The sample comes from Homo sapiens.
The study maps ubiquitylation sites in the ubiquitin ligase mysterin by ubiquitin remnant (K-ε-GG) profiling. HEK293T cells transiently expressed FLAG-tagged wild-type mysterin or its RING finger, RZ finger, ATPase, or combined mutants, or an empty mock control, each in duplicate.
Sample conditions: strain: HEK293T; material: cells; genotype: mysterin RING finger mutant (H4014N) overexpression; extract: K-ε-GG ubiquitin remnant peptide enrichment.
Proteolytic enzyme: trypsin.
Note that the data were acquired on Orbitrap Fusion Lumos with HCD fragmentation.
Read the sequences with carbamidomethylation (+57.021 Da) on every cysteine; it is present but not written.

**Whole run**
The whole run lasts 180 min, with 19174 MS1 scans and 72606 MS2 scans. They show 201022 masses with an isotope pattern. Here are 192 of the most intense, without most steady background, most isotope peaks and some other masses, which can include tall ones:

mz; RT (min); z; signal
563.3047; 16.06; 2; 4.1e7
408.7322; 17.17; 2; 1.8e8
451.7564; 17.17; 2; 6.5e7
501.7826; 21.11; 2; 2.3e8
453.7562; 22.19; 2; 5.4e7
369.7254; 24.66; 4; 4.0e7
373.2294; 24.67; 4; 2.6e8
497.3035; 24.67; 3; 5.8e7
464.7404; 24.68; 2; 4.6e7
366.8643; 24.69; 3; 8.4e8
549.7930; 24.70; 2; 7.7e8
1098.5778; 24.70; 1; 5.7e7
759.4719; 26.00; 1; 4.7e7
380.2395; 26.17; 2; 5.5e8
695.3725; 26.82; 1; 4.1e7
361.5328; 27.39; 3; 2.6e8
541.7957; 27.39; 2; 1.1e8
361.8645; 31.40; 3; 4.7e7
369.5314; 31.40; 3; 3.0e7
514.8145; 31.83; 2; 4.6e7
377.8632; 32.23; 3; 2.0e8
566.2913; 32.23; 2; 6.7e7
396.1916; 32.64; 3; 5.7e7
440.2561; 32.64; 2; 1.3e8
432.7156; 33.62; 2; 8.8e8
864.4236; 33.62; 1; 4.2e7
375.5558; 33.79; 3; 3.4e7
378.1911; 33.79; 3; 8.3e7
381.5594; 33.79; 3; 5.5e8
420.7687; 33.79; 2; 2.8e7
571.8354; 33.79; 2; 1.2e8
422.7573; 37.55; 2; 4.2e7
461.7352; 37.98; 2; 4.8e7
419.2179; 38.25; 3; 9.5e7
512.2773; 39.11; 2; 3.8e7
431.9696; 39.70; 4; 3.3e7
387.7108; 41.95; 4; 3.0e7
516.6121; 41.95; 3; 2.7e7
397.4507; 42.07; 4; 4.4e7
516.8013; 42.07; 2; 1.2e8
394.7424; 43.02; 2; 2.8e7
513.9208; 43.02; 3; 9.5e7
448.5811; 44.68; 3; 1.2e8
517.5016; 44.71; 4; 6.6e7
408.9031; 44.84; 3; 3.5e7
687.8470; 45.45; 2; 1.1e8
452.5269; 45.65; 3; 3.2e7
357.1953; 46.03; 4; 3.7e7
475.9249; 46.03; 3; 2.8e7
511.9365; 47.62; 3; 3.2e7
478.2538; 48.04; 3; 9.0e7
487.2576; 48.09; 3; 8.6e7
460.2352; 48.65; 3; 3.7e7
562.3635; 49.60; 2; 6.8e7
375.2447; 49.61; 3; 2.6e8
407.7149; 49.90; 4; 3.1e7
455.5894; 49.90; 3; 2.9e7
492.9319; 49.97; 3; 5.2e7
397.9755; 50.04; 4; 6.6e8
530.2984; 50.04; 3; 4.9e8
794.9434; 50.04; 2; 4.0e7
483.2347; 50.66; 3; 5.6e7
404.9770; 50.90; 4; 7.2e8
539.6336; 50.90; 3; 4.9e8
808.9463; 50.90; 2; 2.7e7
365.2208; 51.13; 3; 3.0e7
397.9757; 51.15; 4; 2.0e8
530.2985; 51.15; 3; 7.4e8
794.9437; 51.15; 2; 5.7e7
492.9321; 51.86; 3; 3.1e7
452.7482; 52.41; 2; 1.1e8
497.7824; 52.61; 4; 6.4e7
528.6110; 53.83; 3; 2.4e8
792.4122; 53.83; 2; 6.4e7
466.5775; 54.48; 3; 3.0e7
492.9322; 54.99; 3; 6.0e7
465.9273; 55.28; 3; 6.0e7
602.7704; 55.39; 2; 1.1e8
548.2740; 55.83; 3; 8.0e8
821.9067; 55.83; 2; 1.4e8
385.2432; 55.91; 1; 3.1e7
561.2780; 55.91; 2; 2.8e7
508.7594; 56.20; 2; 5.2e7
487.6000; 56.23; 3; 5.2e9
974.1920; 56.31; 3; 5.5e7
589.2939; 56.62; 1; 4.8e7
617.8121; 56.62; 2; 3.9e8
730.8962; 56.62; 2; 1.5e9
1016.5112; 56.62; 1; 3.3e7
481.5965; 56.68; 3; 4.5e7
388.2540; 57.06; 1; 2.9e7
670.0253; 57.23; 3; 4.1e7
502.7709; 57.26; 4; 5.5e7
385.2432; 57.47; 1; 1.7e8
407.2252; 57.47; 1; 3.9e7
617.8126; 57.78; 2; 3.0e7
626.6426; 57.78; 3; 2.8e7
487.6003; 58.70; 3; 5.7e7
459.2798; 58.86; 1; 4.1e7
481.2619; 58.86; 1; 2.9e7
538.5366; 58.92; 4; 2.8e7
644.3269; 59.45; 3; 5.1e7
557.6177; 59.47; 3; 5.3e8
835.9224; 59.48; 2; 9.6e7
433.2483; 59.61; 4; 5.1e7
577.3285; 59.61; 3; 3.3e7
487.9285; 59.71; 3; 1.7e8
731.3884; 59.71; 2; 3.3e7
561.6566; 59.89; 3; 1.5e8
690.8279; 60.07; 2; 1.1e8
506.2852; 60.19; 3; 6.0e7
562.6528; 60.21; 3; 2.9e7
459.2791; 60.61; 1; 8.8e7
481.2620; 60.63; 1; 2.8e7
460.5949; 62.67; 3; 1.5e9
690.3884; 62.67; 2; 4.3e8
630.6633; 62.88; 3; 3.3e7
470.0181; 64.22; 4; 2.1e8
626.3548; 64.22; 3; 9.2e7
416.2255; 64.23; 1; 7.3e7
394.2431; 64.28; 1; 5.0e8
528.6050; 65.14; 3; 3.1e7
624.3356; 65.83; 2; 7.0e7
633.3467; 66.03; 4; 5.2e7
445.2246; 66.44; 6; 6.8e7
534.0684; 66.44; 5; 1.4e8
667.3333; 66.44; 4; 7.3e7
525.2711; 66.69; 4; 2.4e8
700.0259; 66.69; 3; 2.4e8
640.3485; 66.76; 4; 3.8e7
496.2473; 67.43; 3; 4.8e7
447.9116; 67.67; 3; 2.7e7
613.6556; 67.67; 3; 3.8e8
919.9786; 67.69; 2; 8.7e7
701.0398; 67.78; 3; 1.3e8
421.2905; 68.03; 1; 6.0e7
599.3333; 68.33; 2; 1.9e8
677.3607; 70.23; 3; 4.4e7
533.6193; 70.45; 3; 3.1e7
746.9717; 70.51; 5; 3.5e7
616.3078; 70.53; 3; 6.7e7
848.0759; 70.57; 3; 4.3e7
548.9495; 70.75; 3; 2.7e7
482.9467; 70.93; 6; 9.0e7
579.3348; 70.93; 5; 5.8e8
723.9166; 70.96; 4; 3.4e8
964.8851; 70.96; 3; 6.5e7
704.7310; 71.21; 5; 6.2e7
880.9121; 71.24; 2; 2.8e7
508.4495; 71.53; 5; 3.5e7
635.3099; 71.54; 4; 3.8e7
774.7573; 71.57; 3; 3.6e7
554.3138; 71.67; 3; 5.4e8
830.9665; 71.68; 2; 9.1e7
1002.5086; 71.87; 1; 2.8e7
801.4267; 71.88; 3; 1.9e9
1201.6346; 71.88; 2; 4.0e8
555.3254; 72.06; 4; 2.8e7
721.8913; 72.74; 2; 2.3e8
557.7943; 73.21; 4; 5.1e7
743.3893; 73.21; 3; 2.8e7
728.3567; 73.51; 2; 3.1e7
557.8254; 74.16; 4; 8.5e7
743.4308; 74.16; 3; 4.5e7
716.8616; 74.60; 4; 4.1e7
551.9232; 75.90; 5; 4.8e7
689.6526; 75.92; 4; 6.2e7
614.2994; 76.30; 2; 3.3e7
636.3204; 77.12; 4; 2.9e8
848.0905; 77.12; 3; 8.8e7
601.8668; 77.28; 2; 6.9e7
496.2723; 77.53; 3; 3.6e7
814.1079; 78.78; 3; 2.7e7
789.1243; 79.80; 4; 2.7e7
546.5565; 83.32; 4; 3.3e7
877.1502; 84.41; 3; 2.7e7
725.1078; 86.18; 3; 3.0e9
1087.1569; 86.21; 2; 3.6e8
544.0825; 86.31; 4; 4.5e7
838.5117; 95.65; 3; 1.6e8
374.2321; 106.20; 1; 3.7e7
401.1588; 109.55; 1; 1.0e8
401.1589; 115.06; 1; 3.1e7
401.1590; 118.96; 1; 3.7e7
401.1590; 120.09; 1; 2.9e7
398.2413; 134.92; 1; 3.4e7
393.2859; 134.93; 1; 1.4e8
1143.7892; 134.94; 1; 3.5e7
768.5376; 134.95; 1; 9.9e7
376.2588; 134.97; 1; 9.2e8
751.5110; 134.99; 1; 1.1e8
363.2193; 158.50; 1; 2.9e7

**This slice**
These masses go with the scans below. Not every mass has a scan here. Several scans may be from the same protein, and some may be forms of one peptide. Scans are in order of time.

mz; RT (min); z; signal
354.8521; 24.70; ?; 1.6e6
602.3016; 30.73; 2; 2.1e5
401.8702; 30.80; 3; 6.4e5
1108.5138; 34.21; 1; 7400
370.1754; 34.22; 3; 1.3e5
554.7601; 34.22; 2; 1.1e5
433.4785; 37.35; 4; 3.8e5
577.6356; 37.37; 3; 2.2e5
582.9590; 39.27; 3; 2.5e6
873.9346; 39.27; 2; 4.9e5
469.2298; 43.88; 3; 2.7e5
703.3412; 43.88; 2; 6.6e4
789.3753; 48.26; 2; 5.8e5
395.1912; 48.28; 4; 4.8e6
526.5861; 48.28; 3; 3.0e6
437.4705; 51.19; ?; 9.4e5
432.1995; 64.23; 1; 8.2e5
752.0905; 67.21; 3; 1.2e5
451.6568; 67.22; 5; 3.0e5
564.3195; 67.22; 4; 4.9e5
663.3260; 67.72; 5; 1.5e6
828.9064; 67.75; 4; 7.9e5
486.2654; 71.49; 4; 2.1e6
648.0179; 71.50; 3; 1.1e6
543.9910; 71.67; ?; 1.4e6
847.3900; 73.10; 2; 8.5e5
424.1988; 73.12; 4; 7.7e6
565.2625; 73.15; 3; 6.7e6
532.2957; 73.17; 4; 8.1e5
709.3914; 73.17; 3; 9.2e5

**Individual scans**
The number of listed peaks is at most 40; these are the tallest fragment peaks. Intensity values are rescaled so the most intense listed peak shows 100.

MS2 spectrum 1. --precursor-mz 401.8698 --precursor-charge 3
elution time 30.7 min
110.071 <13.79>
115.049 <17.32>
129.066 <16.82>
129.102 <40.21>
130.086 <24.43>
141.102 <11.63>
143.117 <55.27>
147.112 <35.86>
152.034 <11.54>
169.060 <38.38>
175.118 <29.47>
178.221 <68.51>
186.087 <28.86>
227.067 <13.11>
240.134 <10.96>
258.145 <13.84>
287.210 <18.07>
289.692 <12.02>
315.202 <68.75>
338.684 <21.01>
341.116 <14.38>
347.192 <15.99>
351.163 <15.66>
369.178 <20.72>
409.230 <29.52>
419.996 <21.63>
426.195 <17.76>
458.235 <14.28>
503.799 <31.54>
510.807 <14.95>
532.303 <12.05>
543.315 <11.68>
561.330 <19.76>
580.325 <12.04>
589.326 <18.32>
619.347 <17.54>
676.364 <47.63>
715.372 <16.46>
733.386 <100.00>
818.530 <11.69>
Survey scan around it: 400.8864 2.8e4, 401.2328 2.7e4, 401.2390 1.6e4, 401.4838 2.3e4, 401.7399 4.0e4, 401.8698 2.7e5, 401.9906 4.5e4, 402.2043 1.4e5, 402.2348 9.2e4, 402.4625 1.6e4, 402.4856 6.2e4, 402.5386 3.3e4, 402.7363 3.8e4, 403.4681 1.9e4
Possible peptides:
  GQDGIGSK[GG]AEK: 0.99
Source protein: Poly [ADP-ribose] polymerase 1 (PARP1, P09874)
Fragment assignments: [(129.102, "y1-18"), (130.086, "y1-17"), (147.112, "y1"), (169.060, "b2-17"), (186.087, "b2"), (258.145, "y2-18"), (338.684, "y5(2+)"), (347.192, "y3"), (458.235, "internal-GSK[GG]A"), (589.326, "y4"), (676.364, "y5"), (715.372, "y6-18"), (733.386, "y6")]

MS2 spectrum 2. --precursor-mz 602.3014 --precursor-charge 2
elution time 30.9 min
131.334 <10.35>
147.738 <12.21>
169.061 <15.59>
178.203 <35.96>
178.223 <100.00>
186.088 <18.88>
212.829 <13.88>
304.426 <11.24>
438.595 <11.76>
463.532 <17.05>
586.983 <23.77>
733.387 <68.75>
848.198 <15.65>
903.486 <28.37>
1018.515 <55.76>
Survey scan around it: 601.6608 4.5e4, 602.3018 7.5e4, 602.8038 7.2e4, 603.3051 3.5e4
Possible peptides:
  GQDGIGSK[GG]AEK: 0.80
  GQDGIGSKAEK[GG]: 0.10
The site of the modification is ambiguous.
Source protein: Poly [ADP-ribose] polymerase 1 (PARP1, P09874)
Fragment assignments (best match): [(169.061, "b2-17"), (186.088, "b2"), (733.387, "y6"), (903.486, "y8"), (1018.515, "y9")]

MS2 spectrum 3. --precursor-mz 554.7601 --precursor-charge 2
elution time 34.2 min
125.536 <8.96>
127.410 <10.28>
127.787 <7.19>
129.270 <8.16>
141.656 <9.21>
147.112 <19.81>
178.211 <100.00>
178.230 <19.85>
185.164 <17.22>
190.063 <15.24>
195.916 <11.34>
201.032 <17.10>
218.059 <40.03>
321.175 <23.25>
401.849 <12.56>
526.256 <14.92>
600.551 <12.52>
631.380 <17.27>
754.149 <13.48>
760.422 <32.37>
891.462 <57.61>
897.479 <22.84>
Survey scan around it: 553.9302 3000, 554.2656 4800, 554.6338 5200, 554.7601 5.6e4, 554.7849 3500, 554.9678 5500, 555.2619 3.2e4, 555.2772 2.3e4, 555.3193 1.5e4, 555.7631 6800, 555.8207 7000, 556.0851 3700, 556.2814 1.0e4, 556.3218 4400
Possible peptides:
  GCMEK[GG]IEK: 0.90
  GCMEKIEK[GG]: 0.05
The site of the modification is ambiguous.
Source protein: Poly [ADP-ribose] polymerase 1 (PARP1, P09874)
Fragment assignments (best match): [(147.112, "y1"), (190.063, "a2"), (218.059, "b2"), (526.256, "y7(2+)"), (631.380, "y4"), (760.422, "y5"), (891.462, "y6")]

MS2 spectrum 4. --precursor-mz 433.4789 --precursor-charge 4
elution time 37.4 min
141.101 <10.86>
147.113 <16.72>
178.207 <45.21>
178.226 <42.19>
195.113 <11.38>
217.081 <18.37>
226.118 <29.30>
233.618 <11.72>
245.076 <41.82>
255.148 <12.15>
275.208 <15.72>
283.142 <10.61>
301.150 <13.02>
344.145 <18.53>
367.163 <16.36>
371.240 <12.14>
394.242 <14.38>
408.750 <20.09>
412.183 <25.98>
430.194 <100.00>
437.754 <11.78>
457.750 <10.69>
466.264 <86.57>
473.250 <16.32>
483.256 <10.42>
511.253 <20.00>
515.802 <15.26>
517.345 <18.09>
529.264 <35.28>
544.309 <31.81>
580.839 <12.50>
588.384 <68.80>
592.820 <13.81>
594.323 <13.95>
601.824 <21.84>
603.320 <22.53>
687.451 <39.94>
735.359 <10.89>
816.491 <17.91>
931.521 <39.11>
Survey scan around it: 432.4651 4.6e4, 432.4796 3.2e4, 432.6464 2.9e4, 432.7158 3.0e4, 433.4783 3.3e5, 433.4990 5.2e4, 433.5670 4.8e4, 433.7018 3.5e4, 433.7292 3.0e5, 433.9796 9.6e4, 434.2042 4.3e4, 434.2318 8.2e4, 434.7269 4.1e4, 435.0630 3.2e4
Possible peptides:
  KGDEVDGVDEVAK[GG]KK: 0.85
  KGDEVDGVDEVAKK[GG]K: 0.10
The site of the modification is ambiguous.
Source protein: Poly [ADP-ribose] polymerase 1 (PARP1, P09874)
Fragment assignments (best match): [(147.113, "y1"), (217.081, "internal-DE-28"), (245.076, "internal-DE"), (275.208, "y2"), (283.142, "b3-18"), (301.150, "b3"), (344.145, "internal-DEV"), (371.240, "internal-K[GG]K"), (408.750, "y6(2+)"), (412.183, "b4-18"), (430.194, "b4"), (457.750, "y7-17(2+)"), (466.264, "y7(2+)"), (511.253, "b5-18"), (515.802, "y8(2+)"), (517.345, "y3"), (529.264, "b5"), (544.309, "y9(2+)"), (588.384, "y4"), (592.820, "y10-18(2+)"), (601.824, "y10(2+)"), (687.451, "y5"), (816.491, "y6"), (931.521, "y7")]

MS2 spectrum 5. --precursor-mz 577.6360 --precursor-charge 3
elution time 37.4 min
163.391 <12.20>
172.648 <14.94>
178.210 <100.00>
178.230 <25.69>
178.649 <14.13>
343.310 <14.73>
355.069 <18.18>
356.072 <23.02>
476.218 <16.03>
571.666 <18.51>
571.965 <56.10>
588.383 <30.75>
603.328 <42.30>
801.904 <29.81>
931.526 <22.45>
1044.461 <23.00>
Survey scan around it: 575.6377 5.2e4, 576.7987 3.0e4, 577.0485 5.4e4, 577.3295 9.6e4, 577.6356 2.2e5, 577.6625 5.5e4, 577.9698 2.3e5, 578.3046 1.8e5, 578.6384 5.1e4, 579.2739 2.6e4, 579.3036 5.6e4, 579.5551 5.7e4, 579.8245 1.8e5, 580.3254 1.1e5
Possible peptides:
  KGDEVDGVDEVAK[GG]KK: 0.45
  KGDEVDGVDEVAKK[GG]K: 0.40
The site of the modification is ambiguous.
Source protein: Poly [ADP-ribose] polymerase 1 (PARP1, P09874)
Fragment assignments (best match): [(571.965, "precursor-17(3+)"), (588.383, "y4"), (801.904, "y14(2+)"), (931.526, "y7"), (1044.461, "b10")]

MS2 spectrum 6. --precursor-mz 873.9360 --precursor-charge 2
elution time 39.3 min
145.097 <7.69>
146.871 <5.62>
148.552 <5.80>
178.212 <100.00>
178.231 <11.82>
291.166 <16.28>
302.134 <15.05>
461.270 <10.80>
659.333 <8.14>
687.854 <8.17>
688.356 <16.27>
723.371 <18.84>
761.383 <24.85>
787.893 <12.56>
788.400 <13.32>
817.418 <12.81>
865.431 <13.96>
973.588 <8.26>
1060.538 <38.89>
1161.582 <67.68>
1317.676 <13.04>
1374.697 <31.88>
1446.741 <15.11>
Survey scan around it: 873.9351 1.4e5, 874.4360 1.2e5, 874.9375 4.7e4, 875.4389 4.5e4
Possible peptides:
  TAEAGGVTGK[GG]GQDGIGSK: 0.99
Source protein: Poly [ADP-ribose] polymerase 1 (PARP1, P09874)
Fragment assignments: [(145.097, "a2"), (291.166, "y3"), (302.134, "b3"), (461.270, "y5"), (687.854, "y14(2+)"), (723.371, "y15(2+)"), (761.383, "y8"), (787.893, "y16(2+)"), (788.400, "y16(2+) iso1"), (1060.538, "y10"), (1161.582, "y11"), (1317.676, "y13"), (1374.697, "y14")]

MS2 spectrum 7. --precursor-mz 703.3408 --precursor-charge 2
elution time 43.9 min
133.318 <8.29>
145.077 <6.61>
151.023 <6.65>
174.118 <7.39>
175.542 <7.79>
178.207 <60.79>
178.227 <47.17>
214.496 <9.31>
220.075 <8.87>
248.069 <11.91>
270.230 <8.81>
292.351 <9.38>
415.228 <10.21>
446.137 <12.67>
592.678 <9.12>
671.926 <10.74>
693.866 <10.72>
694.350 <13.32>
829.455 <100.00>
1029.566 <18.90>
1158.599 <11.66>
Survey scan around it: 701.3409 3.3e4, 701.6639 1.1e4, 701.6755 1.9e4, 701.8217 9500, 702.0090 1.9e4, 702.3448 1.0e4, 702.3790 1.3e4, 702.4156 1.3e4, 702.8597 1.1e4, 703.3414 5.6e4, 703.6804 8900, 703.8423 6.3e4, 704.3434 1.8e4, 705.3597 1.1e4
Possible peptides:
  CSESIPK[GG]DSLR: 0.90
Source protein: Poly [ADP-ribose] polymerase 1 (PARP1, P09874)
Fragment assignments: [(220.075, "a2"), (248.069, "b2"), (415.228, "y6(2+)"), (446.137, "b4-18"), (829.455, "y6"), (1029.566, "y8"), (1158.599, "y9")]

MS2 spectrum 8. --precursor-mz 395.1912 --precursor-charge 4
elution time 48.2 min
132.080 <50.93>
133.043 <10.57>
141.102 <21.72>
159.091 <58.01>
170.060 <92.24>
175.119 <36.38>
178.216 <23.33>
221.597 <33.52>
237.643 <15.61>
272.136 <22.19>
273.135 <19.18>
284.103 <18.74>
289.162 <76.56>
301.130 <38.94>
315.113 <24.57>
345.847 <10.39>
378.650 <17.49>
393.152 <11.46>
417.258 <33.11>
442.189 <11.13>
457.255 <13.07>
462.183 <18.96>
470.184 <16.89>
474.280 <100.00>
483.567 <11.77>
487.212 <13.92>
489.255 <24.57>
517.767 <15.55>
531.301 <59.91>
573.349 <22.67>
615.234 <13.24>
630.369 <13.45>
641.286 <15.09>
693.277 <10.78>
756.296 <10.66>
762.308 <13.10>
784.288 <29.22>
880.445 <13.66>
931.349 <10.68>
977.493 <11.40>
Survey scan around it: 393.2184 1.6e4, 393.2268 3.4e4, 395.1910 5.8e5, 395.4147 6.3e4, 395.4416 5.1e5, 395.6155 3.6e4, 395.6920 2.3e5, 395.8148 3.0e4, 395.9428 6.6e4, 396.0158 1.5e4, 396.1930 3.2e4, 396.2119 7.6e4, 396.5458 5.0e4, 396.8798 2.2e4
Possible peptides:
  WYHPGCFVK[GG]NR: 0.99
Source protein: Poly [ADP-ribose] polymerase 1 (PARP1, P09874)
Fragment assignments: [(133.043, "Imm-C(cam)"), (159.091, "Imm-W"), (175.119, "y1"), (272.136, "y2-17"), (289.162, "y2"), (315.113, "internal-PGC"), (462.183, "internal-PGCF"), (487.212, "b3"), (531.301, "y3"), (630.369, "y4"), (641.286, "b5")]

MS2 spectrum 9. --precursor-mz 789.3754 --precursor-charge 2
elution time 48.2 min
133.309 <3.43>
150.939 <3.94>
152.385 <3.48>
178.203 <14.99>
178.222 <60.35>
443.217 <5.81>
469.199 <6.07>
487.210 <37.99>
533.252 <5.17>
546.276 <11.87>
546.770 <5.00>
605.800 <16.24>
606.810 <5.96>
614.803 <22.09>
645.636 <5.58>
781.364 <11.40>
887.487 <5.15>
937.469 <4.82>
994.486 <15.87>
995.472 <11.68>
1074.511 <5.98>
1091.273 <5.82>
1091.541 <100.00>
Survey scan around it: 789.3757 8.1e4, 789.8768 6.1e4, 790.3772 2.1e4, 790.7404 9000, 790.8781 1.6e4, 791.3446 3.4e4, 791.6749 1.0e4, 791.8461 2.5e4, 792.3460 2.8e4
Possible peptides:
  WYHPGCFVK[GG]NR: 0.90
Source protein: Poly [ADP-ribose] polymerase 1 (PARP1, P09874)
Fragment assignments: [(469.199, "b3-18"), (487.210, "b3"), (546.276, "y8(2+)"), (614.803, "y9(2+)"), (937.469, "y6"), (994.486, "y7"), (1074.511, "y8-17"), (1091.541, "y8")]

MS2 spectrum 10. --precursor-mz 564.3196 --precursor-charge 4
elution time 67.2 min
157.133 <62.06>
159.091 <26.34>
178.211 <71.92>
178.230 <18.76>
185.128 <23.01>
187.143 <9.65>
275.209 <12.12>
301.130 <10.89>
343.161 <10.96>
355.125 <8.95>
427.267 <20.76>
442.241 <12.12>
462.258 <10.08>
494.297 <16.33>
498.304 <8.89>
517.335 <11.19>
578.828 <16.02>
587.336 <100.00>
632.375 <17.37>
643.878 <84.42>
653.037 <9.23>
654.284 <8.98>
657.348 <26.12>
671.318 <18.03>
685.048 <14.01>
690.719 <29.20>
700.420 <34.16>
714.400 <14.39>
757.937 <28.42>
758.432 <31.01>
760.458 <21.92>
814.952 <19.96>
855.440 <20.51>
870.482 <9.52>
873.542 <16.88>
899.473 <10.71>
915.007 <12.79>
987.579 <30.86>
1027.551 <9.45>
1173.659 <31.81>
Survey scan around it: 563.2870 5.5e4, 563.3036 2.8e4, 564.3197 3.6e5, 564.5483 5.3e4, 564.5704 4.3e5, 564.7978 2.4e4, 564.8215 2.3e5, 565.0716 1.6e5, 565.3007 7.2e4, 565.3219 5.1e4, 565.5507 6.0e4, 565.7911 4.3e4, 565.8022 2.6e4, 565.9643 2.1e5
Possible peptides:
  ALK[GG]AQNDLIWNIKDELKK: 0.99
Source protein: Poly [ADP-ribose] polymerase 1 (PARP1, P09874)
Fragment assignments: [(157.133, "a2"), (159.091, "Imm-W"), (185.128, "b2"), (275.209, "y2"), (301.130, "internal-WN"), (343.161, "internal-NDL"), (427.267, "b3"), (442.241, "internal-K[GG]AQ"), (494.297, "y8(2+)"), (498.304, "b4"), (517.335, "y4"), (578.828, "y9-17(2+)"), (587.336, "y9(2+)"), (643.878, "y10(2+)"), (690.719, "y16(3+)"), (700.420, "y11(2+)"), (757.937, "y12(2+)"), (758.432, "y12(2+) iso1"), (760.458, "y6"), (814.952, "y13(2+)"), (855.440, "b7"), (873.542, "y7"), (987.579, "y8"), (1173.659, "y9")]

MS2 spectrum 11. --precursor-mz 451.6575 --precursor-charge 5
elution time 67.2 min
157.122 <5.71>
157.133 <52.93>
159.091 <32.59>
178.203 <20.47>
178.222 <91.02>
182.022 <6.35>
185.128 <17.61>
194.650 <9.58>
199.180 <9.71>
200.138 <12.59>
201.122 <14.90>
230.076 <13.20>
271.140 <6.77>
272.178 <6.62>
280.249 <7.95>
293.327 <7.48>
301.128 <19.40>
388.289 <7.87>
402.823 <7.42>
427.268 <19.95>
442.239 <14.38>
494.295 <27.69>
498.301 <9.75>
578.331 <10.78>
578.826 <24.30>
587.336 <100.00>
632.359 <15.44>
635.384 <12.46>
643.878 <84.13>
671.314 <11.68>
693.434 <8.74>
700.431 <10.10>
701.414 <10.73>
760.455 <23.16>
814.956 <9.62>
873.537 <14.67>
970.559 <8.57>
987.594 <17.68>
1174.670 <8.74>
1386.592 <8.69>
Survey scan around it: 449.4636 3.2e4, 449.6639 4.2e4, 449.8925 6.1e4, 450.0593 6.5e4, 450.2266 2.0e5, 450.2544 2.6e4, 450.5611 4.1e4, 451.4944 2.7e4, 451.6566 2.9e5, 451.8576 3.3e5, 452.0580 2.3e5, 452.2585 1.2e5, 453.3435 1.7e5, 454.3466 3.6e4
Same neutral mass as scan 10, at another charge and at about the same time. Recurring here: that scan's y6, y7, y8, y8(2+), y9(2+), y10(2+), y11(2+) and y13(2+).
Possible peptides:
  ALK[GG]AQNDLIWNIKDELKK: 0.99
Source protein: Poly [ADP-ribose] polymerase 1 (PARP1, P09874)
Fragment assignments: [(157.133, "a2"), (159.091, "Imm-W"), (185.128, "b2"), (194.650, "y3(2+)"), (230.076, "internal-ND"), (301.128, "internal-WN"), (388.289, "y3"), (427.268, "b3"), (442.239, "internal-K[GG]AQ"), (494.295, "y8(2+)"), (498.301, "b4"), (578.331, "y9-18(2+)"), (578.826, "y9-17(2+)"), (587.336, "y9(2+)"), (632.359, "y5"), (643.878, "y10(2+)"), (700.431, "y11(2+)"), (760.455, "y6"), (814.956, "y13(2+)"), (873.537, "y7"), (970.559, "y8-17"), (987.594, "y8")]

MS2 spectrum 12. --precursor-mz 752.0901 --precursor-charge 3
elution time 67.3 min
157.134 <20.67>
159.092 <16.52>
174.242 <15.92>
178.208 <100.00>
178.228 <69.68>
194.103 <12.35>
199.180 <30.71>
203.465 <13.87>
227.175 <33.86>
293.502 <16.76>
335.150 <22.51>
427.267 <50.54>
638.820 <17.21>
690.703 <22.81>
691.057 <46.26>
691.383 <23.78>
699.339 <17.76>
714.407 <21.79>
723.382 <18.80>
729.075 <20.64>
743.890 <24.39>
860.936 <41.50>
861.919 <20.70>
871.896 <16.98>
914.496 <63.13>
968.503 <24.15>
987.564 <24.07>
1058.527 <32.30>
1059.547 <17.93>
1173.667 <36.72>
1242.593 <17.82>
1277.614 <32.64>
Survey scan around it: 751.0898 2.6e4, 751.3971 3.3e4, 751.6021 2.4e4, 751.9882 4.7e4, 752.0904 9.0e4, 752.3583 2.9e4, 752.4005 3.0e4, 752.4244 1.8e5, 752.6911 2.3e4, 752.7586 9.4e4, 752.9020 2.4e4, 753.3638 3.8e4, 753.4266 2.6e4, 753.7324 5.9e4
Same neutral mass as scan 10, in a different charge state and at about the same time. Recurring here: that scan's b3, y8 and y9.
Possible peptides:
  ALK[GG]AQNDLIWNIKDELKK: 0.60
Source protein: Poly [ADP-ribose] polymerase 1 (PARP1, P09874), if the peptide is right
Fragment assignments: [(157.134, "a2"), (159.092, "Imm-W"), (427.267, "b3"), (723.382, "b6-17"), (860.936, "b14-17(2+)"), (914.496, "y15(2+)"), (968.503, "b8"), (987.564, "y8"), (1173.667, "y9")]

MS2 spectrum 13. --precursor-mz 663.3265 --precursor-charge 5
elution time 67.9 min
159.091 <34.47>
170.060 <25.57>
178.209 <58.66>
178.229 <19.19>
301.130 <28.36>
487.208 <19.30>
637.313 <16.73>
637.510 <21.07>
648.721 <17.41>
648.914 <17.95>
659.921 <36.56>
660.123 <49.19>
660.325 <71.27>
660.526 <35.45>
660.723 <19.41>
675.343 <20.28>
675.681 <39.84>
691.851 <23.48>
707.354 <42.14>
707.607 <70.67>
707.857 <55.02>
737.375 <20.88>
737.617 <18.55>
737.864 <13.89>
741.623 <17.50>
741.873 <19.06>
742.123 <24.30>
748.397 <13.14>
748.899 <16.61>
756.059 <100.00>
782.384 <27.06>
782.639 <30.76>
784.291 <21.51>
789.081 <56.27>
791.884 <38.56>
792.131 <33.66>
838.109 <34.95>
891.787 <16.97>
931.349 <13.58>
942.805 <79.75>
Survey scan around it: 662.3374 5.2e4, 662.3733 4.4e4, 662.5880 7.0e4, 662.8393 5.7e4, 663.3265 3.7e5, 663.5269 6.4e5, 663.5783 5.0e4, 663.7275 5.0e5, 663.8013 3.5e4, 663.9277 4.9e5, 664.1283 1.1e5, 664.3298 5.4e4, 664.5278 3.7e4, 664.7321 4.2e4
Possible peptides:
  WYHPGCFVK[GG]NREELGFRPEYSASQLK: 0.85
Source protein: Poly [ADP-ribose] polymerase 1 (PARP1, P09874)
Fragment assignments: [(159.091, "Imm-W"), (487.208, "b3"), (659.921, "precursor-17(5+)"), (660.123, "precursor-17(5+) iso1"), (660.325, "precursor-17(5+) iso2"), (660.526, "precursor-17(5+) iso3"), (675.343, "y17(3+)"), (675.681, "y17(3+) iso1"), (691.851, "y12(2+)"), (748.397, "y13(2+)"), (748.899, "y13(2+) iso1"), (756.059, "y18(3+)"), (789.081, "y19(3+)"), (838.109, "y20(3+)"), (942.805, "y23(3+)")]

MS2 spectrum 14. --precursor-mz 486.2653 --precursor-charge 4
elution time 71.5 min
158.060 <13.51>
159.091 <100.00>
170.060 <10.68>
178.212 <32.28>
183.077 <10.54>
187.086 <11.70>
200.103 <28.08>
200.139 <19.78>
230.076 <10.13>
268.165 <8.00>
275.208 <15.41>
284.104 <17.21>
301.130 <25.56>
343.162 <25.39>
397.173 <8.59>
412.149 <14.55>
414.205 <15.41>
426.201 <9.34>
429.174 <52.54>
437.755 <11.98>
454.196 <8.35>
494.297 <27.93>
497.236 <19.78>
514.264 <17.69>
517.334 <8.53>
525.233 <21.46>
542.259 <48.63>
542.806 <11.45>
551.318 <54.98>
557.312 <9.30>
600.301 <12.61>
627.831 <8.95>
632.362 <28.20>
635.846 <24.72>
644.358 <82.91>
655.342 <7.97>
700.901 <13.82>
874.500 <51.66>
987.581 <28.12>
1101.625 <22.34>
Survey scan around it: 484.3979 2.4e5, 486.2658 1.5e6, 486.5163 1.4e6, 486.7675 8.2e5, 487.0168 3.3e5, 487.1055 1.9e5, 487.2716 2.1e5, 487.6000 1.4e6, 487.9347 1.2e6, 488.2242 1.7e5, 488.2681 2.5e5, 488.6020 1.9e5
Possible peptides:
  AQNDLIWNIK[GG]DELKK: 0.99
Source protein: Poly [ADP-ribose] polymerase 1 (PARP1, P09874)
Fragment assignments: [(159.091, "Imm-W"), (183.077, "b2-17"), (200.103, "b2"), (230.076, "internal-ND"), (275.208, "y2"), (301.130, "internal-WN"), (343.162, "internal-NDL"), (412.149, "b4-17"), (429.174, "b4"), (437.755, "y6(2+)"), (494.297, "y7(2+)"), (514.264, "a5"), (517.334, "y4"), (525.233, "b5-17"), (542.259, "b5"), (542.806, "y8-17(2+)"), (551.318, "y8(2+)"), (600.301, "internal-IK[GG]DE"), (632.362, "y5"), (635.846, "y9-17(2+)"), (644.358, "y9(2+)"), (655.342, "b6"), (700.901, "y10(2+)"), (874.500, "y6"), (987.581, "y7"), (1101.625, "y8")]

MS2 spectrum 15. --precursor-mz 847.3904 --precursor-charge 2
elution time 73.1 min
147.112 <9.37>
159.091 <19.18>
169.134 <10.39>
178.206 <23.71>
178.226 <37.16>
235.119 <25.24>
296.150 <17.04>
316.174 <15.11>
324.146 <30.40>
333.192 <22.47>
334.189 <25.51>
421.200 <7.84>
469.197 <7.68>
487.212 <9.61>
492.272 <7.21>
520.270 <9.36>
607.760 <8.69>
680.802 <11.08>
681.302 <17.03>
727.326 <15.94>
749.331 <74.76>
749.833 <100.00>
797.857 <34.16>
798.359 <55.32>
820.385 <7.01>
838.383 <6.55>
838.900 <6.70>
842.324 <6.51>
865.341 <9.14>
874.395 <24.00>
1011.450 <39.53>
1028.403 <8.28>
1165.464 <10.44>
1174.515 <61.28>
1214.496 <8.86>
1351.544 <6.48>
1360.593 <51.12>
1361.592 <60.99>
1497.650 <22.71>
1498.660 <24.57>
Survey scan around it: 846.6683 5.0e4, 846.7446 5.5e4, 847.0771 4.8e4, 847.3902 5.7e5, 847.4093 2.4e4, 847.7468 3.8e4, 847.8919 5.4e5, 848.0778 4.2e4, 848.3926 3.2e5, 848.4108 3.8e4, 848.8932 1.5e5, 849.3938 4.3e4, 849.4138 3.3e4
Possible peptides:
  VPHWYHFSCFWK: 0.99
Source protein: Poly [ADP-ribose] polymerase 1 (PARP1, P09874)
Fragment assignments: [(147.112, "y1"), (159.091, "Imm-W"), (169.134, "a2"), (235.119, "internal-PH"), (296.150, "internal-HW-28"), (316.174, "b3-18"), (324.146, "internal-HW"), (333.192, "y2"), (334.189, "b3"), (421.200, "internal-PHW"), (487.212, "internal-HWY"), (492.272, "a4"), (520.270, "b4"), (607.760, "b9(2+)"), (680.802, "y9(2+)"), (681.302, "b10(2+)"), (727.326, "y5"), (749.331, "y10(2+)"), (749.833, "y10(2+) iso1"), (797.857, "y11(2+)"), (798.359, "y11(2+) iso1"), (820.385, "b6"), (838.383, "precursor-18(2+)"), (874.395, "y6"), (1011.450, "y7"), (1174.515, "y8"), (1360.593, "y9"), (1361.592, "b10"), (1497.650, "y10"), (1498.660, "y10 iso1")]

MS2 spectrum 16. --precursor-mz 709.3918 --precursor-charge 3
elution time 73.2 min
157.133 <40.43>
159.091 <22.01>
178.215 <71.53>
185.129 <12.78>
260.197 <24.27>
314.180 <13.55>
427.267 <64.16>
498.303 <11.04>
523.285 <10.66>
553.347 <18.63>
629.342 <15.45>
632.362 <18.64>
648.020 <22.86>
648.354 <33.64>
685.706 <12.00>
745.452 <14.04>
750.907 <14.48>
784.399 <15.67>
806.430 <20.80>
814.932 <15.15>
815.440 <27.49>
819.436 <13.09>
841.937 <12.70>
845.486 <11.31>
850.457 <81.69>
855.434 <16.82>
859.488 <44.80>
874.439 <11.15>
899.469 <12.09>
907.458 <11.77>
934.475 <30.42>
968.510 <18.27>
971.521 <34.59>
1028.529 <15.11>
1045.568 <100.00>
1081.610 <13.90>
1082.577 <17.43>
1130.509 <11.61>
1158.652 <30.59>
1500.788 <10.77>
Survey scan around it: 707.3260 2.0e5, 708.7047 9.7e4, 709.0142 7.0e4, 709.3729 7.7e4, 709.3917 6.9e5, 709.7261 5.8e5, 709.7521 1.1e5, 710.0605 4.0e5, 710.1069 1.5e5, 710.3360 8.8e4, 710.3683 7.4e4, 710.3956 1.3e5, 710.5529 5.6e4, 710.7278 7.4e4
Relative to scan 10, the neutral mass is about 128.10 Da lighter. The peaks in common include that scan's b2, b3, b4 and b7. Moved by the same mass, divided by the ion's charge: that scan's y6 to 632.362 (y5 here), y7 to 745.452 (y6 here), y8 to 859.488 (y7 here), y9 to 1045.568 (y8 here), y9(2+) to 523.285 (y8(2+) here).
Possible peptides:
  ALK[GG]AQNDLIWNIKDELK: 0.99
Source protein: Poly [ADP-ribose] polymerase 1 (PARP1, P09874)
Fragment assignments: [(157.133, "a2"), (159.091, "Imm-W"), (185.129, "b2"), (260.197, "y2"), (314.180, "internal-K[GG]A"), (427.267, "b3"), (498.303, "b4"), (523.285, "y8(2+)"), (632.362, "y5"), (648.020, "y15(3+)"), (648.354, "y15(3+) iso1"), (745.452, "y6"), (750.907, "y12(2+)"), (806.430, "y13-17(2+)"), (814.932, "y13(2+)"), (815.440, "y13(2+) iso1"), (841.937, "y14-17(2+)"), (850.457, "y14(2+)"), (855.434, "b7"), (859.488, "y7"), (968.510, "b8"), (971.521, "y15(2+)"), (1028.529, "y8-17"), (1045.568, "y8"), (1081.610, "b9"), (1158.652, "y9"), (1500.788, "y12")]

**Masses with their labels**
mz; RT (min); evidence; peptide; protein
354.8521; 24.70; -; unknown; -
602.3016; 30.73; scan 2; GQDGIGSK[GG]AEK (site uncertain); PARP1
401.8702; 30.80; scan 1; GQDGIGSK[GG]AEK; PARP1
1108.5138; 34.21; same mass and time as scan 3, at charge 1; GCMEK[GG]IEK (site uncertain); PARP1
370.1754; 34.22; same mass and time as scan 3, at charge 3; GCMEK[GG]IEK (site uncertain); PARP1
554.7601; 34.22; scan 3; GCMEK[GG]IEK (site uncertain); PARP1
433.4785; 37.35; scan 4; KGDEVDGVDEVAK[GG]KK (site uncertain); PARP1
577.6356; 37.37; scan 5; KGDEVDGVDEVAK[GG]KK (site uncertain); PARP1
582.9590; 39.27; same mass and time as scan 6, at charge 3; TAEAGGVTGK[GG]GQDGIGSK; PARP1
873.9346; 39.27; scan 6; TAEAGGVTGK[GG]GQDGIGSK; PARP1
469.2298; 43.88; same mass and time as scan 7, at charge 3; CSESIPK[GG]DSLR; PARP1
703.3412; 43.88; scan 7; CSESIPK[GG]DSLR; PARP1
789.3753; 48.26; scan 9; WYHPGCFVK[GG]NR; PARP1
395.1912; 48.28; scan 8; WYHPGCFVK[GG]NR; PARP1
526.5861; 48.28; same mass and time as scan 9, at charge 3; WYHPGCFVK[GG]NR; PARP1
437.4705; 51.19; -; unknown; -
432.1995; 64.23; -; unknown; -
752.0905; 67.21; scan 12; ALK[GG]AQNDLIWNIKDELKK (uncertain); PARP1, if the peptide is right
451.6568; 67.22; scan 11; ALK[GG]AQNDLIWNIKDELKK; PARP1
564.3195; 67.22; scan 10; ALK[GG]AQNDLIWNIKDELKK; PARP1
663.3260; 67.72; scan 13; WYHPGCFVK[GG]NREELGFRPEYSASQLK; PARP1
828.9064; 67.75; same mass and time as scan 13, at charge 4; WYHPGCFVK[GG]NREELGFRPEYSASQLK; PARP1
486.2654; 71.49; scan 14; AQNDLIWNIK[GG]DELKK; PARP1
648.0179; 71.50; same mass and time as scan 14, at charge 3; AQNDLIWNIK[GG]DELKK; PARP1
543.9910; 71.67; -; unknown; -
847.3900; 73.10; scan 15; VPHWYHFSCFWK; PARP1
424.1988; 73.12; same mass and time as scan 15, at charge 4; VPHWYHFSCFWK; PARP1
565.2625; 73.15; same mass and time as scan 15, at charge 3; VPHWYHFSCFWK; PARP1
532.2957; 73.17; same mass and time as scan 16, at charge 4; ALK[GG]AQNDLIWNIKDELK; PARP1
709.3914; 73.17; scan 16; ALK[GG]AQNDLIWNIKDELK; PARP1

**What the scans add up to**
- Scans 1, 2, 3, 4, 5, 6, 7, 8, 9, 10, 11, 13, 14, 15 and 16: 11 peptides of Poly [ADP-ribose] polymerase 1 (PARP1, P09874). These scans cover residues 24-34, 48-59, 88-108, 127-134, 157-182, 209-223 and 237-254 of its 1014 residues. Scan 12 may belong here too.